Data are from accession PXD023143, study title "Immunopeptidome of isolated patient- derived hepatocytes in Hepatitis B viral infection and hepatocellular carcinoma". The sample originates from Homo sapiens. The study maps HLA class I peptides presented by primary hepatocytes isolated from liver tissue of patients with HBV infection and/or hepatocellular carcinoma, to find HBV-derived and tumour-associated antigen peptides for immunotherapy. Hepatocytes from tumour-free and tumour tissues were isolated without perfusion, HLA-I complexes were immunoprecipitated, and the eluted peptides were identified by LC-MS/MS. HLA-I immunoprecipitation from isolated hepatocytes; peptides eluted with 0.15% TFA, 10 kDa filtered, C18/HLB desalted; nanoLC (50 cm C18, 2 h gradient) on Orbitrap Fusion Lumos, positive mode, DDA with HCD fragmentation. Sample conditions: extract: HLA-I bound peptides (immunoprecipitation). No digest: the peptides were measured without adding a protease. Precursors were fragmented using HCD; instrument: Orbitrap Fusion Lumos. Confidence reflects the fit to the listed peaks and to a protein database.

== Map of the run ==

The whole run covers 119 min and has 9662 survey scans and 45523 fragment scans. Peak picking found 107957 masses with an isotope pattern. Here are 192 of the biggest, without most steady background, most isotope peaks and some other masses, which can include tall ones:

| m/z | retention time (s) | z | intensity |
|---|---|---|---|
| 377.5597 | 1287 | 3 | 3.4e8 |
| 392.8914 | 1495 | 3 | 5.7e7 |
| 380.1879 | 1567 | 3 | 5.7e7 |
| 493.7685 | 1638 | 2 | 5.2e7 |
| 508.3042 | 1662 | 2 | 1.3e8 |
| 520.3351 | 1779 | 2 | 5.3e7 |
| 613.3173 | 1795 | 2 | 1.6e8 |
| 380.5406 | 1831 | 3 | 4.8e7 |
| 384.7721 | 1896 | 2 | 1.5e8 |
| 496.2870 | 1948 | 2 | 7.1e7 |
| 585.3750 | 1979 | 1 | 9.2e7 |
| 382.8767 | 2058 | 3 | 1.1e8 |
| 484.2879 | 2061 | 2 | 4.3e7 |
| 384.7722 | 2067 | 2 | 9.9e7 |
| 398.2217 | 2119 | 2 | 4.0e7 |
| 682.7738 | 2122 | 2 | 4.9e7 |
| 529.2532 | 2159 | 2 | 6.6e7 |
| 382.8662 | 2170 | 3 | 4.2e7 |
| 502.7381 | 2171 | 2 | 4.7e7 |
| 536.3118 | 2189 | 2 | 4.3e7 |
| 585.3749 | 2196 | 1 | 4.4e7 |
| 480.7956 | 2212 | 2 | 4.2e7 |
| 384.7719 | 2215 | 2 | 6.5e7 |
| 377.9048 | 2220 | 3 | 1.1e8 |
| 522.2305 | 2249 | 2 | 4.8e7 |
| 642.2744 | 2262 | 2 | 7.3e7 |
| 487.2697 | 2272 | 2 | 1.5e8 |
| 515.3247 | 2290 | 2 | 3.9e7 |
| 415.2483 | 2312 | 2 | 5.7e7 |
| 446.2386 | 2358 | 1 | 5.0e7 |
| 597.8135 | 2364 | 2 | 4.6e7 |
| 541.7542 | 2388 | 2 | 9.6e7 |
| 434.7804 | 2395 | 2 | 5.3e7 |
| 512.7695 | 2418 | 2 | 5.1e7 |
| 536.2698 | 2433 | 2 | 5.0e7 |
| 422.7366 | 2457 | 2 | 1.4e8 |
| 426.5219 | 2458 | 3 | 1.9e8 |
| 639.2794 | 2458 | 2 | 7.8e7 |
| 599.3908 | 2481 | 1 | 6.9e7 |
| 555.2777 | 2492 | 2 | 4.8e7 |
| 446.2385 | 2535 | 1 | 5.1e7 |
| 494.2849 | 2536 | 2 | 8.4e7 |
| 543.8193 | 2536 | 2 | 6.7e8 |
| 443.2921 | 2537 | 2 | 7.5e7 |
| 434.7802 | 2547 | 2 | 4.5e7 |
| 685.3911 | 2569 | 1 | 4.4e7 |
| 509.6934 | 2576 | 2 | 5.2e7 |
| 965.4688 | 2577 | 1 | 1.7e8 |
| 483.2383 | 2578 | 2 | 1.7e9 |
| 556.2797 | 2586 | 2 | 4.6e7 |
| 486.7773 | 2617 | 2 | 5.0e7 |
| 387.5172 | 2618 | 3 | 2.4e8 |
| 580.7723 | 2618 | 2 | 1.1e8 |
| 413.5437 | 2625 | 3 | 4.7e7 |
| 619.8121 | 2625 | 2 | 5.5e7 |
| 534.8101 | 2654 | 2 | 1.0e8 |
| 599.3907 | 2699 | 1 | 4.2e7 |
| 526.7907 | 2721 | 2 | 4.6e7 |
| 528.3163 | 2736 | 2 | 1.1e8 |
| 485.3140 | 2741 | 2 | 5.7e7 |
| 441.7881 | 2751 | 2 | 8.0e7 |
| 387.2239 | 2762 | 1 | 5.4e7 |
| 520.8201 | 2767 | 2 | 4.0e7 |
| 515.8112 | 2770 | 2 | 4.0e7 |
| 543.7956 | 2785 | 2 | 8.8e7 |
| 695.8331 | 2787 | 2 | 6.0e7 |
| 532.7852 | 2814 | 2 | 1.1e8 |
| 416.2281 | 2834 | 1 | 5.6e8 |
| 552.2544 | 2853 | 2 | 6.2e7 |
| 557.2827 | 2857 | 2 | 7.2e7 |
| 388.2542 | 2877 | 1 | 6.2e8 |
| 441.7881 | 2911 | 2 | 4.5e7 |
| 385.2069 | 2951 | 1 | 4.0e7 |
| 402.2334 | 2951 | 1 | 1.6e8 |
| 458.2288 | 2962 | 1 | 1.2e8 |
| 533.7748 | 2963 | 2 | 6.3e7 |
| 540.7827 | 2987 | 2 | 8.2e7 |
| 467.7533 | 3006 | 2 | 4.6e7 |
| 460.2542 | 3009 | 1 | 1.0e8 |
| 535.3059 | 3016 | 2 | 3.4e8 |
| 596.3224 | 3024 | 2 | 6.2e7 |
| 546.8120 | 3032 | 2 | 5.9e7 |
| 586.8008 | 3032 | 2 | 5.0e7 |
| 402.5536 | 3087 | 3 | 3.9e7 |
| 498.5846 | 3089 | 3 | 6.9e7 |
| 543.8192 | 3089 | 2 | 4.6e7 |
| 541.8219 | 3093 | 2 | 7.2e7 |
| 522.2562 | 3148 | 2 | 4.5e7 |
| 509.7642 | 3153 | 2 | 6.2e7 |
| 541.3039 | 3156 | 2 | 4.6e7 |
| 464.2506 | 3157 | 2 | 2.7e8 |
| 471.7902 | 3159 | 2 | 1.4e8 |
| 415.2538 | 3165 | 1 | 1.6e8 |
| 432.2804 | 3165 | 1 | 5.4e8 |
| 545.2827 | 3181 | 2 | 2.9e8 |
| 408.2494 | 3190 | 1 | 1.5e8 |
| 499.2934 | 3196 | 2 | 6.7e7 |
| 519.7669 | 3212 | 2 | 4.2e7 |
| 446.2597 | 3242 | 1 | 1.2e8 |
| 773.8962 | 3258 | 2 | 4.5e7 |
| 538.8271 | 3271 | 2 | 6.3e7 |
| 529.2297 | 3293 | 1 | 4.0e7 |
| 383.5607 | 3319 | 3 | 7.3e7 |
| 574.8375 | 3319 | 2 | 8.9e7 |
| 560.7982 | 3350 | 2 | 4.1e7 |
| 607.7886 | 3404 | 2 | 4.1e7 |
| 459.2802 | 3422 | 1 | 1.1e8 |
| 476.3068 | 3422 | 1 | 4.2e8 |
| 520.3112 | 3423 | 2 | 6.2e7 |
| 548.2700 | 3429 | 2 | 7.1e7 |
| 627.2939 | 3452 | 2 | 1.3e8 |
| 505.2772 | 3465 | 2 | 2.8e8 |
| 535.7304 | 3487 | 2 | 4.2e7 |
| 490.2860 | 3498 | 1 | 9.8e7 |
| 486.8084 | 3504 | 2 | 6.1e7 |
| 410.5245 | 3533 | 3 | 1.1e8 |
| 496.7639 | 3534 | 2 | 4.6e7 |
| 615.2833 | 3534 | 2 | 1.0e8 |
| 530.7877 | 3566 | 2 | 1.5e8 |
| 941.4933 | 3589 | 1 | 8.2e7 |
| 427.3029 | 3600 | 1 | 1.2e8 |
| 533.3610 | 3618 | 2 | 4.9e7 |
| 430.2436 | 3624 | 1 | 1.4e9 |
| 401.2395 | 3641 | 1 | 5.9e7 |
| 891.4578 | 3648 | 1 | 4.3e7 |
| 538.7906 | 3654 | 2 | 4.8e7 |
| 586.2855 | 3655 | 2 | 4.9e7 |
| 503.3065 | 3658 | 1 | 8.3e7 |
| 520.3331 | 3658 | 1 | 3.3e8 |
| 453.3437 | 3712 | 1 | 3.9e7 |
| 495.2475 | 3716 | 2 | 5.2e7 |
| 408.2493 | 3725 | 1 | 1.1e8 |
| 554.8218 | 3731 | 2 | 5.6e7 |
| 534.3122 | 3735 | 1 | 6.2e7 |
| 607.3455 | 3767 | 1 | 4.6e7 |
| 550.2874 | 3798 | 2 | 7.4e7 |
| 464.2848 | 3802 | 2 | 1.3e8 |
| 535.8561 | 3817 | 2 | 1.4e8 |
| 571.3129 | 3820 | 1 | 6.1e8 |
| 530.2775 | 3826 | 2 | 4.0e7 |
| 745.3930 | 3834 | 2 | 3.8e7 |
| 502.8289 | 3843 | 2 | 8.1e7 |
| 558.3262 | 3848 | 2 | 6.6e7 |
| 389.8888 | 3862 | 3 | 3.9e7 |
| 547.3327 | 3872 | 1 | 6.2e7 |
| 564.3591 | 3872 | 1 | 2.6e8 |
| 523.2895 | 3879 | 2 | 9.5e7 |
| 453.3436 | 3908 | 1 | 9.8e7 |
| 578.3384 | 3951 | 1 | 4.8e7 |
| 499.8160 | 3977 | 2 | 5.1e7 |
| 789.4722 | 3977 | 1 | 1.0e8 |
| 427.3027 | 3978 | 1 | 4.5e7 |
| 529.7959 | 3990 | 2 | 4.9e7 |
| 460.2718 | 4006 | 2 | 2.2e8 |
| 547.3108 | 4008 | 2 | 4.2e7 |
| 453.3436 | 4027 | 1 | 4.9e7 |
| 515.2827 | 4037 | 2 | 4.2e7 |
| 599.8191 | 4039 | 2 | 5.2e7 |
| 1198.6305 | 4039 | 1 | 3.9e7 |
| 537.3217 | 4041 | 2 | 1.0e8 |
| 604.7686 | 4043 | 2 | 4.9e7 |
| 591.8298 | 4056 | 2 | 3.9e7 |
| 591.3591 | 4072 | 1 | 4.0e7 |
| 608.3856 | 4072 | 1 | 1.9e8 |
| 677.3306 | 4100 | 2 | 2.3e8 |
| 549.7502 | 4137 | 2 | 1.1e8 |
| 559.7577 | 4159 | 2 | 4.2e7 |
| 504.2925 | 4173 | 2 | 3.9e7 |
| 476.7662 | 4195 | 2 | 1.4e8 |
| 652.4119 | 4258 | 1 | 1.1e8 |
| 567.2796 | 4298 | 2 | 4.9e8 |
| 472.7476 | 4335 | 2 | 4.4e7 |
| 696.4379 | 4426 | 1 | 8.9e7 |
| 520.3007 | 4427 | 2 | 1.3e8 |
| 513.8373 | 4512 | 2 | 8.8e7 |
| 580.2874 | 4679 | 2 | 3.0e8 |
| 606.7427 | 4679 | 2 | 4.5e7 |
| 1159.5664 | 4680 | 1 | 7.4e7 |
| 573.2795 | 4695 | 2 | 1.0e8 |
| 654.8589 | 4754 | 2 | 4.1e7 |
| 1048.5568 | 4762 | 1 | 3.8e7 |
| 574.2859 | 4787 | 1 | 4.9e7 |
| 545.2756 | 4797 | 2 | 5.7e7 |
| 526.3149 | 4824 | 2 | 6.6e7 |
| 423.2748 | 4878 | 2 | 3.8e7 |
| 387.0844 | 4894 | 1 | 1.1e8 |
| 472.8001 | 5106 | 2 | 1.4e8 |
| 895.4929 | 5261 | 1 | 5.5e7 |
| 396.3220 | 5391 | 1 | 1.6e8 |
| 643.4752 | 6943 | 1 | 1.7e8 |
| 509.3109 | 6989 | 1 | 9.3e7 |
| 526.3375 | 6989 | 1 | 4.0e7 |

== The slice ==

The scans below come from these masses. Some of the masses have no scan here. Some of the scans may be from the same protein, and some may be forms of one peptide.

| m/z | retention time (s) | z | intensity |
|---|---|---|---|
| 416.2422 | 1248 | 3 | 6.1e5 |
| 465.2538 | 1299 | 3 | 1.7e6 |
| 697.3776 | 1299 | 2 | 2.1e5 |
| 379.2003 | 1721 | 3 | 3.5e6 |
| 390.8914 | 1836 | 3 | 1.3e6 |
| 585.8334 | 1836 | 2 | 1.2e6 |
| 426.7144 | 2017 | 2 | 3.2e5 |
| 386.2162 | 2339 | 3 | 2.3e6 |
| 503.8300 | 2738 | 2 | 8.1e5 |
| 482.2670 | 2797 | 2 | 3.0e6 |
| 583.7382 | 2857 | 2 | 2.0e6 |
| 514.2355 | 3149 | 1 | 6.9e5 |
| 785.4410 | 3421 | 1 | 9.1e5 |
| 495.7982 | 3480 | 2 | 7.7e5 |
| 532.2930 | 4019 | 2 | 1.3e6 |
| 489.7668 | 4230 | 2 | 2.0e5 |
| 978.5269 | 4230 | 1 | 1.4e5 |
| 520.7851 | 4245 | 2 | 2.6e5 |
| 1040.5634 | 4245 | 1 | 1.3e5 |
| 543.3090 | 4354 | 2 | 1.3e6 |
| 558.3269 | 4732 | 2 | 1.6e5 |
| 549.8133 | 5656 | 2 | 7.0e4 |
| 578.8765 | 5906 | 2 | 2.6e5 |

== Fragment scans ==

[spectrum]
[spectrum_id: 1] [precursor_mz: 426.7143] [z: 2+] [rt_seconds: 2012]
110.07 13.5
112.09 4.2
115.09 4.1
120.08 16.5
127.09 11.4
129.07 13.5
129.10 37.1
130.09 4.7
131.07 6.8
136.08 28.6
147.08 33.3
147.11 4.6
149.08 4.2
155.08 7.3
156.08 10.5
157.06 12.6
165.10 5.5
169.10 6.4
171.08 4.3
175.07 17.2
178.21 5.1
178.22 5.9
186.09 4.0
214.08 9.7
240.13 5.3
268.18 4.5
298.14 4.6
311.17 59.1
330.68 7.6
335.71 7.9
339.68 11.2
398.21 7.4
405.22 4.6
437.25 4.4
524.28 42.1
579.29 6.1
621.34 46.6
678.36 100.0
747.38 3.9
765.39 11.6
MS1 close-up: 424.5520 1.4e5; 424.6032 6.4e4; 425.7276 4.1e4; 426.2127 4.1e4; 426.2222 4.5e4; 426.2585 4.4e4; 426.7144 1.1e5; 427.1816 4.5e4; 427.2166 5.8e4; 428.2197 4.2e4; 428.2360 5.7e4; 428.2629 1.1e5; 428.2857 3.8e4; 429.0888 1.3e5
Peak assignments: [(678.36, "y6"), (311.17, "y5²⁺"), (621.34, "y5"), (524.28, "y4"), (147.08, "a2"), (136.08, "imm. Y"), (175.07, "b2"), (157.06, "b2-H2O"), (765.39, "y7"), (127.09, "GP-CO internal"), (339.68, "y6²⁺"), (214.08, "b3-H2O"), (330.68, "y6-H2O²⁺"), (398.21, "GPSR internal"), (155.08, "GP internal"), (437.25, "y3"), (112.09, "imm. R-NH3"), (747.38, "y7-H2O")]
Ranking:
1. SSGPSRYV [95%]

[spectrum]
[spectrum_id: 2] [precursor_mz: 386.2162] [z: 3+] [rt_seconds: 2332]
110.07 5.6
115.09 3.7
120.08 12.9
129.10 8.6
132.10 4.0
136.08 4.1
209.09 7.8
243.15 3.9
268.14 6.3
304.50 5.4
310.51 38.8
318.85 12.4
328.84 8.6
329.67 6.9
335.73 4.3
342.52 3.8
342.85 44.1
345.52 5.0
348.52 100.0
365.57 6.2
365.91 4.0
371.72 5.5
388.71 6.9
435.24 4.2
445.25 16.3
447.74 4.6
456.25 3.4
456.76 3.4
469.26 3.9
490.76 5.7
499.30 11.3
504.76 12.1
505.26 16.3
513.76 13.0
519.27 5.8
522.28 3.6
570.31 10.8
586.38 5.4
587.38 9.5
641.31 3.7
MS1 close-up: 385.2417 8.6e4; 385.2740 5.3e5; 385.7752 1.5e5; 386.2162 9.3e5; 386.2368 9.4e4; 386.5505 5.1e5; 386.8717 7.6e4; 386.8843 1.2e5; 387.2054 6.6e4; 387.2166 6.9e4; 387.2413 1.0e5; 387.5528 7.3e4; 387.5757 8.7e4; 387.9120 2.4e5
Peak assignments: [(445.25, "y7²⁺"), (120.08, "imm. F"), (504.76, "b8-NH3²⁺"), (499.30, "y4"), (329.67, "b5²⁺"), (268.14, "b2"), (371.72, "y6²⁺"), (447.74, "b7-NH3²⁺"), (132.10, "y1"), (641.31, "b5-NH3"), (456.76, "b7²⁺ 13C"), (456.25, "b7²⁺")]
Ranking:
1. [Gln->pyro-Glu]-QRFSRPRNL [99%]

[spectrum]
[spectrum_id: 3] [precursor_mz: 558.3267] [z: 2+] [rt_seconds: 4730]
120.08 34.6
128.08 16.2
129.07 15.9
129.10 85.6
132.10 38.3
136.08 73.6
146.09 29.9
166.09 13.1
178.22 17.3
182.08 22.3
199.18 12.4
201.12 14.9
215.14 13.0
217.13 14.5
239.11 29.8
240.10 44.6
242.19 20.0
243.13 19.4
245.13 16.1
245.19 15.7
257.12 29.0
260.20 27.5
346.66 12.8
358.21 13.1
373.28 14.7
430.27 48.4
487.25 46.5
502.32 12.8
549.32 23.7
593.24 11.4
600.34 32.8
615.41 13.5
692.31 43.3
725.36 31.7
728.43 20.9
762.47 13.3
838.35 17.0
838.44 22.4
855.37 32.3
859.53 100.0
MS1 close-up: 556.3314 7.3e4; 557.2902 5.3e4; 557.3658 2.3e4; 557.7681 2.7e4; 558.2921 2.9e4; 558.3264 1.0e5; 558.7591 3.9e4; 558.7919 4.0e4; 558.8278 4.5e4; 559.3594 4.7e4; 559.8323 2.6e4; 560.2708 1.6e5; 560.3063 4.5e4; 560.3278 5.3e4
Peak assignments: [(859.53, "y7"), (430.27, "y7²⁺"), (487.25, "PFLE internal"), (240.10, "b2-NH3"), (132.10, "y1"), (120.08, "imm. F"), (600.34, "PFLEL internal"), (725.36, "b6-H2O"), (239.11, "b2-H2O"), (257.12, "b2"), (260.20, "y2"), (549.32, "precursor-H2O²⁺"), (838.44, "b7-H2O"), (728.43, "PFLELK internal"), (242.19, "y2-H2O"), (243.13, "LE internal"), (245.13, "PF internal"), (373.28, "y3"), (217.13, "PF-CO internal"), (615.41, "y5"), (762.47, "y6"), (358.21, "PFL internal"), (215.14, "LE-CO internal"), (502.32, "y4")]
Ranking:
1. QQPFLELKI [99%]

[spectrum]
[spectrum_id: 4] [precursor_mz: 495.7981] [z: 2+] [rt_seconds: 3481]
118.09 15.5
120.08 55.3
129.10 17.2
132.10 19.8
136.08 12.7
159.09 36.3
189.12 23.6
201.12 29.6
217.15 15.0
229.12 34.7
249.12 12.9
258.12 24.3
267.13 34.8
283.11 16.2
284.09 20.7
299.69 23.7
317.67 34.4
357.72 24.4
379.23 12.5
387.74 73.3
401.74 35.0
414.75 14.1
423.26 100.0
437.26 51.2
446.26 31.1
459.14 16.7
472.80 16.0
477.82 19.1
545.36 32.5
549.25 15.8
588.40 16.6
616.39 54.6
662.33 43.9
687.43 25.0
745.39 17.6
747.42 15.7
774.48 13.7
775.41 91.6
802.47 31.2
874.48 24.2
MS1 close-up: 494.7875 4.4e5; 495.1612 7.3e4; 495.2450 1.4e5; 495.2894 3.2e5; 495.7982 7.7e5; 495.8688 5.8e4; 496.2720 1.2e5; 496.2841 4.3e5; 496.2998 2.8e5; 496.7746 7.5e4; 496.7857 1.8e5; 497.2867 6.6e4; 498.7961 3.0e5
Peak assignments: [(120.08, "imm. F"), (616.39, "b5"), (437.26, "b7²⁺"), (159.09, "imm. W"), (401.74, "b6²⁺"), (545.36, "b4"), (802.47, "b6"), (299.69, "b5-H2O²⁺"), (189.12, "y2"), (588.40, "a5"), (118.09, "y1"), (774.48, "a6")]
Ranking:
1. RIFKAWAV [98%]

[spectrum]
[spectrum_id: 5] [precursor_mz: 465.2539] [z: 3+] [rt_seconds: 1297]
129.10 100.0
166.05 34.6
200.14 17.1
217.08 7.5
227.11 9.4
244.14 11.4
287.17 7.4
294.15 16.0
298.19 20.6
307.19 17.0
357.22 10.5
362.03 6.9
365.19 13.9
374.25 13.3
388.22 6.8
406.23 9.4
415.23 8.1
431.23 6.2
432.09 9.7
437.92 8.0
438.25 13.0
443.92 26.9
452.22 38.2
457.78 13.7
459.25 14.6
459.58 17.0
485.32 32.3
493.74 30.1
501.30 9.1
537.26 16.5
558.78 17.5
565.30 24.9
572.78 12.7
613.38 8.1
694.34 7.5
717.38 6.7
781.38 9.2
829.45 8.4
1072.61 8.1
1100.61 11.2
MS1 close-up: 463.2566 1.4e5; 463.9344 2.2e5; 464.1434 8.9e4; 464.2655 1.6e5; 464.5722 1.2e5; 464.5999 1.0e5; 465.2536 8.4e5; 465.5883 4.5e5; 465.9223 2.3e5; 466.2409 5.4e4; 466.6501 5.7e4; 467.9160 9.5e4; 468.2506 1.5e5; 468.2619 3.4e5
Peak assignments: [(452.22, "y4"), (166.05, "y1"), (485.32, "b4"), (443.92, "precursor-CH4SO³⁺"), (565.30, "y5"), (298.19, "b5-H2O²⁺"), (200.14, "AK internal"), (307.19, "b5²⁺"), (459.58, "precursor-H2O³⁺ 13C"), (294.15, "y2"), (459.25, "precursor-H2O³⁺"), (365.19, "y3"), (244.14, "b2"), (1100.61, "b10"), (357.22, "b3"), (406.23, "b7-H2O²⁺"), (227.11, "b2-NH3"), (781.38, "y7"), (501.30, "y5-CH4SO"), (829.45, "b7"), (1072.61, "a10"), (613.38, "b5"), (415.23, "b7²⁺"), (217.08, "SE internal"), (694.34, "y6"), (287.17, "SAK internal"), (388.22, "y4-CH4SO"), (717.38, "y7-CH4SO")]
Ranking:
1. SRIKQSELSAKM[Oxidation] [99%]

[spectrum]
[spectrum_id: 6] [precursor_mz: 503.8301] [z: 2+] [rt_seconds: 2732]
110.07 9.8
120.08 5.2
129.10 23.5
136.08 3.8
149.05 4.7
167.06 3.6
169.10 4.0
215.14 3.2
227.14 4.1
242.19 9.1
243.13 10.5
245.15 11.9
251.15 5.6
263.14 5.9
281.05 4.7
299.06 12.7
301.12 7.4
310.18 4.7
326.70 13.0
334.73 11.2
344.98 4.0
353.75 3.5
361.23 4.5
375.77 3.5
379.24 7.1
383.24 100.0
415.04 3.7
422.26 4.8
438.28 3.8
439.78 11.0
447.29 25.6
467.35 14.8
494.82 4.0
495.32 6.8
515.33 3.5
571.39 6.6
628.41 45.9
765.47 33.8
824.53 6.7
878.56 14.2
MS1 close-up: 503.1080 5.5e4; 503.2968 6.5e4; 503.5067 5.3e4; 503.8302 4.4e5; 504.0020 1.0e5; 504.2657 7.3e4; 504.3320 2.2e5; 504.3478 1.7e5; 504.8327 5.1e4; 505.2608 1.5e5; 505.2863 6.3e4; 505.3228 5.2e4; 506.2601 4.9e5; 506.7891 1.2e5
Peak assignments: [(383.24, "y7²⁺"), (628.41, "y6"), (765.47, "y7"), (878.56, "y8"), (439.78, "y8²⁺"), (110.07, "imm. H"), (242.19, "b2"), (379.24, "b3"), (495.32, "precursor-NH3²⁺"), (571.39, "y5"), (251.15, "LH internal"), (361.23, "b3-H2O"), (494.82, "precursor-H2O²⁺"), (438.28, "b8²⁺")]
Ranking:
1. KLHGGILRI [99%]

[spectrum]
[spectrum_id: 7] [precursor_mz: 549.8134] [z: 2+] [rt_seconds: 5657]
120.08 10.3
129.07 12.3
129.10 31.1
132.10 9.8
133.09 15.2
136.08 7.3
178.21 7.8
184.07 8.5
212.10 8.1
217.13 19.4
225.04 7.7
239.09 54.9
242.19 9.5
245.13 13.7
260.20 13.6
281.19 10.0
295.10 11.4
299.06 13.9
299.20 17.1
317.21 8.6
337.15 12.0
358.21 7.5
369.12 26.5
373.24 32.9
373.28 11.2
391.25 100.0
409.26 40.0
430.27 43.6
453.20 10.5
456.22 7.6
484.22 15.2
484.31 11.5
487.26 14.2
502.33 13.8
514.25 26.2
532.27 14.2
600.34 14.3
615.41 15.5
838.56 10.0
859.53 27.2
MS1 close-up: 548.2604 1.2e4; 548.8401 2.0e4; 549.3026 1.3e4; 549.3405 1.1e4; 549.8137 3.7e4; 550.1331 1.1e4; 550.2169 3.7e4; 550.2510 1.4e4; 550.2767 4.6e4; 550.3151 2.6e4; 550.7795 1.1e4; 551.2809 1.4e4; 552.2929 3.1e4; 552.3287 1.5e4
Against scan 3, the neutral mass is about 17.03 Da lighter. Shared peaks include that scan's y1, y2, y3, y4, y5, y7 and y7²⁺.
Peak assignments: [(430.27, "y7²⁺"), (859.53, "y7"), (299.20, "y5-H2O²⁺"), (615.41, "y5"), (484.22, "b4"), (600.34, "PFLEL internal"), (487.26, "PFLE internal"), (502.33, "y4"), (260.20, "y2"), (337.15, "b3"), (484.31, "y4-H2O"), (373.28, "y3"), (120.08, "imm. F"), (132.10, "y1"), (242.19, "y2-H2O"), (212.10, "a2"), (456.22, "a4"), (358.21, "PFL internal")]
Ranking:
1. [Gln->pyro-Glu]-QQPFLELKI [99%]

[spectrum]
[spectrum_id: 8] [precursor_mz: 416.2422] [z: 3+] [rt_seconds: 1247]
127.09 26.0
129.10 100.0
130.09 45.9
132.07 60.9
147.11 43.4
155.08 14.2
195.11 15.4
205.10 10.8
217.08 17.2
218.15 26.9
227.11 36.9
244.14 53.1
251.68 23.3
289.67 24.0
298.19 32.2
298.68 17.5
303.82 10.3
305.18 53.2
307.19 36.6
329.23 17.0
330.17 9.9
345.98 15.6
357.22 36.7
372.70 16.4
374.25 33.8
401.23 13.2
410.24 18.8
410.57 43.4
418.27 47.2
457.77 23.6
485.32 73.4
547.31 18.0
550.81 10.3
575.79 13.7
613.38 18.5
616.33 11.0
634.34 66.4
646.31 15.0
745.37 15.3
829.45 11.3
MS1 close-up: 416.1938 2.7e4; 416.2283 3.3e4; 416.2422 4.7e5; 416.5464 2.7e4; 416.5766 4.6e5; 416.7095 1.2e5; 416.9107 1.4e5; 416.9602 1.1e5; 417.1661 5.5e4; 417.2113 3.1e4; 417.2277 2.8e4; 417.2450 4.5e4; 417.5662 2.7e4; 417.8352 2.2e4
Relative to scan 5, the neutral mass is about 147.04 Da lighter. Recurring here: scan 5's b2, b3, b4, b5, b5²⁺ and b7. Moved by the same mass: that scan's y2 to 147.11 (y1 here), y3 to 218.15 (y2 here), y4 to 305.18 (y3 here), y5 to 418.27 (y4 here), y6 to 547.31 (y5 here).
Peak assignments: [(129.10, "y1-H2O"), (485.32, "b4"), (634.34, "y6"), (305.18, "y3"), (244.14, "b2"), (418.27, "y4"), (130.09, "y1-NH3"), (147.11, "y1"), (410.57, "precursor-NH3³⁺"), (227.11, "b2-NH3"), (357.22, "b3"), (307.19, "b5²⁺"), (298.19, "b5-H2O²⁺"), (218.15, "y2"), (410.24, "precursor-H2O³⁺"), (613.38, "b5"), (547.31, "y5"), (298.68, "b5-NH3²⁺"), (217.08, "SE internal"), (329.23, "a3"), (372.70, "y7-H2O²⁺"), (745.37, "y7-NH3"), (829.45, "b7"), (616.33, "y6-H2O"), (550.81, "b10²⁺"), (330.17, "SEL internal")]
Ranking:
1. SRIKQSELSAK [99%]

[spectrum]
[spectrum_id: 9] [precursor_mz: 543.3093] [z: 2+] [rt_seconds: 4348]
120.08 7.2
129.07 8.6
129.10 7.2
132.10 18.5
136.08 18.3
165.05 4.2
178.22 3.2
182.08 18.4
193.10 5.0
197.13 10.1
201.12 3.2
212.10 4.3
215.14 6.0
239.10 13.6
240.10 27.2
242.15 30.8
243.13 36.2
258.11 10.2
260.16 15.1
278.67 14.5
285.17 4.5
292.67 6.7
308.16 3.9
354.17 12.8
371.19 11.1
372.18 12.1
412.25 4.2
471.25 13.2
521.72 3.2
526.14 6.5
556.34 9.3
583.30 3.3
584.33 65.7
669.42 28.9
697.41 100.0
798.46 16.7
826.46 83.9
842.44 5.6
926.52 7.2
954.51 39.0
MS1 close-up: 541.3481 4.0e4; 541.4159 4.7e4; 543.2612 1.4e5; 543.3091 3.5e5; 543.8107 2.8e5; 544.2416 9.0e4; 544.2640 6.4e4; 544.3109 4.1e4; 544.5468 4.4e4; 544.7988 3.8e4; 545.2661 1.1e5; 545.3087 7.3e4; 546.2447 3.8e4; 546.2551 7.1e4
Peak assignments: [(697.41, "b5"), (826.46, "b6"), (584.33, "b4"), (954.51, "b7"), (243.13, "y2-NH3"), (242.15, "y2-H2O"), (669.42, "a5"), (240.10, "EQ-H2O internal"), (132.10, "y1"), (798.46, "a6"), (260.16, "y2"), (471.25, "b3"), (372.18, "y3-NH3"), (371.19, "y3-H2O"), (258.11, "EQ internal"), (556.34, "a4"), (926.52, "a7"), (292.67, "b4²⁺"), (285.17, "b2")]
Ranking:
1. RQWLIEQI [99%]

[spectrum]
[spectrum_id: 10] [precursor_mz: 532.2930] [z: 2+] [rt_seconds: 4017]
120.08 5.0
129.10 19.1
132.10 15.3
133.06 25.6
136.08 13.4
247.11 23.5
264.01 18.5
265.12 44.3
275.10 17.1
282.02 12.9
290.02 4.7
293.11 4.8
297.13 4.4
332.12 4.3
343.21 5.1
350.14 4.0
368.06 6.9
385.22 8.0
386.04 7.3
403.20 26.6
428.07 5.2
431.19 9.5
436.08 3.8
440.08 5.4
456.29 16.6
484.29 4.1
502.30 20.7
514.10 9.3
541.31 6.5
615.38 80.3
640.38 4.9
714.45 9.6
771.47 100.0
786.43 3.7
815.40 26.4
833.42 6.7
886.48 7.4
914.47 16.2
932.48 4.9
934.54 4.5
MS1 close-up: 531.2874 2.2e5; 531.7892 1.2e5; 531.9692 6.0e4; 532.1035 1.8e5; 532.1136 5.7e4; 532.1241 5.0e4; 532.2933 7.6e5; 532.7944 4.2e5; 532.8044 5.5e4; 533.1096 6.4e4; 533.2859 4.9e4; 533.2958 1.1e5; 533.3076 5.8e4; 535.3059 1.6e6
Peak assignments: [(771.47, "y7"), (615.38, "y5"), (265.12, "a2"), (815.40, "b7-H2O"), (502.30, "y4"), (275.10, "b2-H2O"), (914.47, "b8-H2O"), (132.10, "y1"), (136.08, "imm. Y"), (714.45, "y6"), (431.19, "b4-H2O"), (385.22, "IRD internal"), (833.42, "b7"), (932.48, "b8"), (293.11, "b2"), (934.54, "y8"), (332.12, "b3-H2O"), (484.29, "y4-H2O"), (350.14, "b3")]
Ranking:
1. EYGVIRDVL [99%]

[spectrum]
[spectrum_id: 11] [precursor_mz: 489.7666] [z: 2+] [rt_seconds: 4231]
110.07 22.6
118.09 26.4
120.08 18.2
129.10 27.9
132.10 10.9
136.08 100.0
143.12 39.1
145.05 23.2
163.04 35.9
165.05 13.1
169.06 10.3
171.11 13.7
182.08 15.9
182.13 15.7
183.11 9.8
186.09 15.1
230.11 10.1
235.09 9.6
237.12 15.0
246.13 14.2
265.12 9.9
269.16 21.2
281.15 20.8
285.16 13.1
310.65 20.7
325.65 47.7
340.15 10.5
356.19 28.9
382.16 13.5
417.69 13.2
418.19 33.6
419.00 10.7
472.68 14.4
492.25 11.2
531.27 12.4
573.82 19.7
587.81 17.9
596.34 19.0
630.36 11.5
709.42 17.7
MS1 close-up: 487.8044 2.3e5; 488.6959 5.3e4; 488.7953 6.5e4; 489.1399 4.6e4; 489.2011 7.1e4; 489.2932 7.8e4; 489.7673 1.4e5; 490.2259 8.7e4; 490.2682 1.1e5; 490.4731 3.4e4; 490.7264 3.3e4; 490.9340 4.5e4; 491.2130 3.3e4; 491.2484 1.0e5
Peak assignments: [(136.08, "imm. Y"), (143.12, "a2"), (356.19, "b4"), (118.09, "y1"), (281.15, "y2"), (171.11, "b2"), (285.16, "b3"), (492.25, "y4-H2O")]
Ranking:
1. GLNAIQTYV [99%]

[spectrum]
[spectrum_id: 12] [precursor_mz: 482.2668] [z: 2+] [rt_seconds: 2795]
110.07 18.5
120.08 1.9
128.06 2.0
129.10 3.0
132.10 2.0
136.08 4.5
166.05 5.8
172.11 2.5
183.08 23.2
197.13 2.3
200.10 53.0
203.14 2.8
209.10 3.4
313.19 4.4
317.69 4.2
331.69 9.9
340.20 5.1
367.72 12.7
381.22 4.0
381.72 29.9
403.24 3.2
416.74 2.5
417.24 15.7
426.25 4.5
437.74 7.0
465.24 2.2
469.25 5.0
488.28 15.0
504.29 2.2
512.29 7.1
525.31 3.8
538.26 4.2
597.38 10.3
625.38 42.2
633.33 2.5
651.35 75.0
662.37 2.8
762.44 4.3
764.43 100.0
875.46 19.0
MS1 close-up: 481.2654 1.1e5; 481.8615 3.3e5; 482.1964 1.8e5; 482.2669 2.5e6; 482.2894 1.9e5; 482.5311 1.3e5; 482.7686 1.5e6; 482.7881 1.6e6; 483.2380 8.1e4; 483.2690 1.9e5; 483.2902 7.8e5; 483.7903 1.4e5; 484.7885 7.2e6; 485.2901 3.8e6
Peak assignments: [(764.43, "y6"), (651.35, "y5"), (200.10, "b2"), (183.08, "b2-NH3"), (875.46, "y7-NH3"), (417.24, "y3"), (488.28, "y4"), (437.74, "y7-H2O²⁺"), (136.08, "imm. Y"), (313.19, "b3"), (633.33, "y5-H2O"), (172.11, "a2"), (504.29, "IYAR internal"), (132.10, "y1")]
Ranking:
1. AQIYAREI [99%]

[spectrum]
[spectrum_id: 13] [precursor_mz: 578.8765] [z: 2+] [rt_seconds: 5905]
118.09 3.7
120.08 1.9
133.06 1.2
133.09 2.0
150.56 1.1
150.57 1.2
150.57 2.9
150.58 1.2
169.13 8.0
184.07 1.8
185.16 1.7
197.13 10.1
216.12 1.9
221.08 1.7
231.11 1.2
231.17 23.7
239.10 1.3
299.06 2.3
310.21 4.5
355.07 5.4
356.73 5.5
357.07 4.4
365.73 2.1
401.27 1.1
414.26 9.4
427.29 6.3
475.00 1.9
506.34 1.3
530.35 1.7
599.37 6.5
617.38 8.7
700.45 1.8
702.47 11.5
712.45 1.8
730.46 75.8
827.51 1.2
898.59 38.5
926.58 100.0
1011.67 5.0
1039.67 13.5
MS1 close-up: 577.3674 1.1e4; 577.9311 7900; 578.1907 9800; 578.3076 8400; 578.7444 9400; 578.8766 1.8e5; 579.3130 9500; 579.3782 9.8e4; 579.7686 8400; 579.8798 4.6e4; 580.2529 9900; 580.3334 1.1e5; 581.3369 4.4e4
Peak assignments: [(926.58, "b8"), (730.46, "b6"), (898.59, "a8"), (231.17, "y2"), (1039.67, "b9"), (702.47, "a6"), (197.13, "PV internal"), (414.26, "b7²⁺"), (617.38, "b5"), (169.13, "PV-CO internal"), (599.37, "b5-H2O"), (427.29, "y4"), (356.73, "b6-H2O²⁺"), (1011.67, "a9"), (310.21, "LPV internal"), (118.09, "y1"), (365.73, "b6²⁺"), (120.08, "imm. F"), (712.45, "b6-H2O"), (530.35, "b4"), (827.51, "b7")]
Ranking:
1. RLFLSLPVLV [99%]

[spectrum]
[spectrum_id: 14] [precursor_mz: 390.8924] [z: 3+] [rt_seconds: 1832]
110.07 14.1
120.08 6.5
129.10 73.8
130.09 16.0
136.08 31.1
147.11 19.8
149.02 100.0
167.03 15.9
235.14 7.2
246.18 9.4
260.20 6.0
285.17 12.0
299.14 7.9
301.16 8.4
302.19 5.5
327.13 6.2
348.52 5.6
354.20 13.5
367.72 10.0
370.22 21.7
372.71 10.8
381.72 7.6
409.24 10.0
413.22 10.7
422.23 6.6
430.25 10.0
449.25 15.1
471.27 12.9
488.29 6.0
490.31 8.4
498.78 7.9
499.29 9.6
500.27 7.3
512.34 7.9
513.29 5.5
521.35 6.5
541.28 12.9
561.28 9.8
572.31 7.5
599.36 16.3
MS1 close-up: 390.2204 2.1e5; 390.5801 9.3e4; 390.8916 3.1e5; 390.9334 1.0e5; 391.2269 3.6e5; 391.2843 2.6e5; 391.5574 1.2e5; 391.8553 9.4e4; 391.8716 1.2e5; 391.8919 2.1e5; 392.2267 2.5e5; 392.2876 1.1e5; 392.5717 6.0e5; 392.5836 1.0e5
Peak assignments: [(129.10, "y1-H2O"), (136.08, "imm. Y"), (147.11, "y1"), (599.36, "b6"), (130.09, "y1-NH3"), (471.27, "b5"), (372.71, "b7-H2O²⁺"), (409.24, "y3"), (246.18, "y2"), (301.16, "b3"), (381.72, "b7²⁺"), (572.31, "y4")]
Ranking:
1. GSRLGKYYVK [99%]

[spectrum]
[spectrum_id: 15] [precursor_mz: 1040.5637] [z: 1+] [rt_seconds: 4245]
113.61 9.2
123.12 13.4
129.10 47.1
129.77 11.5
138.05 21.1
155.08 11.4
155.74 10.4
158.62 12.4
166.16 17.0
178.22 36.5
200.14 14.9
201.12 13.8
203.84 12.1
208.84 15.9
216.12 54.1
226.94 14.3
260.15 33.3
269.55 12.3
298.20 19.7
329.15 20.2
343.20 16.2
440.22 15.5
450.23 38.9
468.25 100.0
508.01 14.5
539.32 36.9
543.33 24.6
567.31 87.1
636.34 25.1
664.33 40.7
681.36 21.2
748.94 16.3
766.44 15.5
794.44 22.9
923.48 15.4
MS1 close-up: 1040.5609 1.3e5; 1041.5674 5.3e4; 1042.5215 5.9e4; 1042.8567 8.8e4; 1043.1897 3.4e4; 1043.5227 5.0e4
Peak assignments: [(468.25, "b4"), (567.31, "b5"), (664.33, "b6-NH3"), (450.23, "b4-H2O"), (539.32, "a5"), (794.44, "b7"), (681.36, "b6"), (329.15, "DVN internal"), (343.20, "KDV internal"), (766.44, "a7"), (923.48, "b8")]
Ranking:
1. [Gln->pyro-Glu]-QIKDVNLEV [99%]

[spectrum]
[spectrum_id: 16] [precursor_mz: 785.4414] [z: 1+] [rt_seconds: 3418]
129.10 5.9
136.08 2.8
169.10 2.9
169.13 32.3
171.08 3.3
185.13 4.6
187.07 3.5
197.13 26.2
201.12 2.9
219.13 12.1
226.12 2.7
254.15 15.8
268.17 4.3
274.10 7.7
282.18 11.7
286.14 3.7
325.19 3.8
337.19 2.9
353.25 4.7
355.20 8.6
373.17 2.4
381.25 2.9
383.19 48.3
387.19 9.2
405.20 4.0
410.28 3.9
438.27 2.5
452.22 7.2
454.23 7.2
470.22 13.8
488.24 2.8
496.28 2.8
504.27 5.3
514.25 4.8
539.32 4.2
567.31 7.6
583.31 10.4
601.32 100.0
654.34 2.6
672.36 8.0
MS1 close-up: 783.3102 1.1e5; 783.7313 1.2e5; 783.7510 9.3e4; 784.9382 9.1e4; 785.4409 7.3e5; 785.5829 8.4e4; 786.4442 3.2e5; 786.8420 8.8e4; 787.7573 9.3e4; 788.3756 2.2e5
Peak assignments: [(601.32, "y6"), (383.19, "PVGE internal"), (169.13, "PV-CO internal"), (197.13, "PV internal"), (254.15, "PVG internal"), (470.22, "PVGES internal"), (219.13, "y2"), (282.18, "b3"), (583.31, "y6-H2O"), (387.19, "y4-H2O"), (672.36, "y7"), (274.10, "GES internal"), (567.31, "b6"), (504.27, "y5"), (353.25, "a4"), (185.13, "b2"), (268.17, "APV internal"), (539.32, "a6"), (405.20, "y4"), (410.28, "a5"), (325.19, "APVG internal"), (286.14, "VGE internal"), (187.07, "GE internal"), (169.10, "AP internal"), (381.25, "b4"), (201.12, "y2-H2O"), (654.34, "b7"), (438.27, "b5"), (373.17, "VGES internal")]
Ranking:
1. IAPVGESL [99%]

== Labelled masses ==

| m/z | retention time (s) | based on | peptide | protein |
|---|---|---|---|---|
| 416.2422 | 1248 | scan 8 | SRIKQSELSAK | APOC1 |
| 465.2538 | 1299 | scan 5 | SRIKQSELSAKM[Oxidation] | APOC1 |
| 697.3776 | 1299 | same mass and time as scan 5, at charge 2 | SRIKQSELSAKM[Oxidation] | APOC1 |
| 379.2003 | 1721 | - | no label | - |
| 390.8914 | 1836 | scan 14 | GSRLGKYYVK | EGLN3 |
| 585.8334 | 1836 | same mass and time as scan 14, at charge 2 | GSRLGKYYVK | EGLN3 |
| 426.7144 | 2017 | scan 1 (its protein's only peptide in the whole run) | SSGPSRYV | THOC3 (rests on one peptide) |
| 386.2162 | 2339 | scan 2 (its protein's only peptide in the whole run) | [Gln->pyro-Glu]-QRFSRPRNL | RABAC1 (rests on one peptide) |
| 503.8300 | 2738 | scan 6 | KLHGGILRI | EGLN3 |
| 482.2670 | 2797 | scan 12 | AQIYAREI | H6PD |
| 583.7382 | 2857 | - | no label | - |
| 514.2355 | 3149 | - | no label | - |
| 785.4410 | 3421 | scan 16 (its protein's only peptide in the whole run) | IAPVGESL | DNAJC15 (rests on one peptide) |
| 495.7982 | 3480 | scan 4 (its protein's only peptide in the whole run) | RIFKAWAV | IRF7 (rests on one peptide) |
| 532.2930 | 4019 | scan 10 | EYGVIRDVL | H6PD |
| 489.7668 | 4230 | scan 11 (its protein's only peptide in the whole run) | GLNAIQTYV | GLB1 (rests on one peptide) |
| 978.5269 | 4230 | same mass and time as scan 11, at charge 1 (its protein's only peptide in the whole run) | GLNAIQTYV | GLB1 (rests on one peptide) |
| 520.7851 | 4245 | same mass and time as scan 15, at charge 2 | [Gln->pyro-Glu]-QIKDVNLEV | NMI |
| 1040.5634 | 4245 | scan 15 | [Gln->pyro-Glu]-QIKDVNLEV | NMI |
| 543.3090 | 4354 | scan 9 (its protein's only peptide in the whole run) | RQWLIEQI | IRF8 (rests on one peptide) |
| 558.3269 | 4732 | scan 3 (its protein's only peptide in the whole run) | QQPFLELKI | INHBE (rests on one peptide) |
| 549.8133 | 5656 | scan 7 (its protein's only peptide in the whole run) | [Gln->pyro-Glu]-QQPFLELKI | INHBE (rests on one peptide) |
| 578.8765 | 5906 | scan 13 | RLFLSLPVLV | APOC1 |

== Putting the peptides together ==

- Scans 5, 8 and 13: 3 peptides of Apolipoprotein C-I (APOC1, P02654). These scans cover residues 2-11 and 53-64 of its 83 residues.
- Scans 6 and 14: 2 peptides of Prolyl hydroxylase EGLN3 (EGLN3, Q9H6Z9). These scans cover residues 106-115 and 159-167 of its 239 residues.
- Scans 10 and 12: 2 peptides of GDH/6PGL endoplasmic bifunctional protein (H6PD, O95479). These scans cover residues 256-264 and 670-677 of its 791 residues.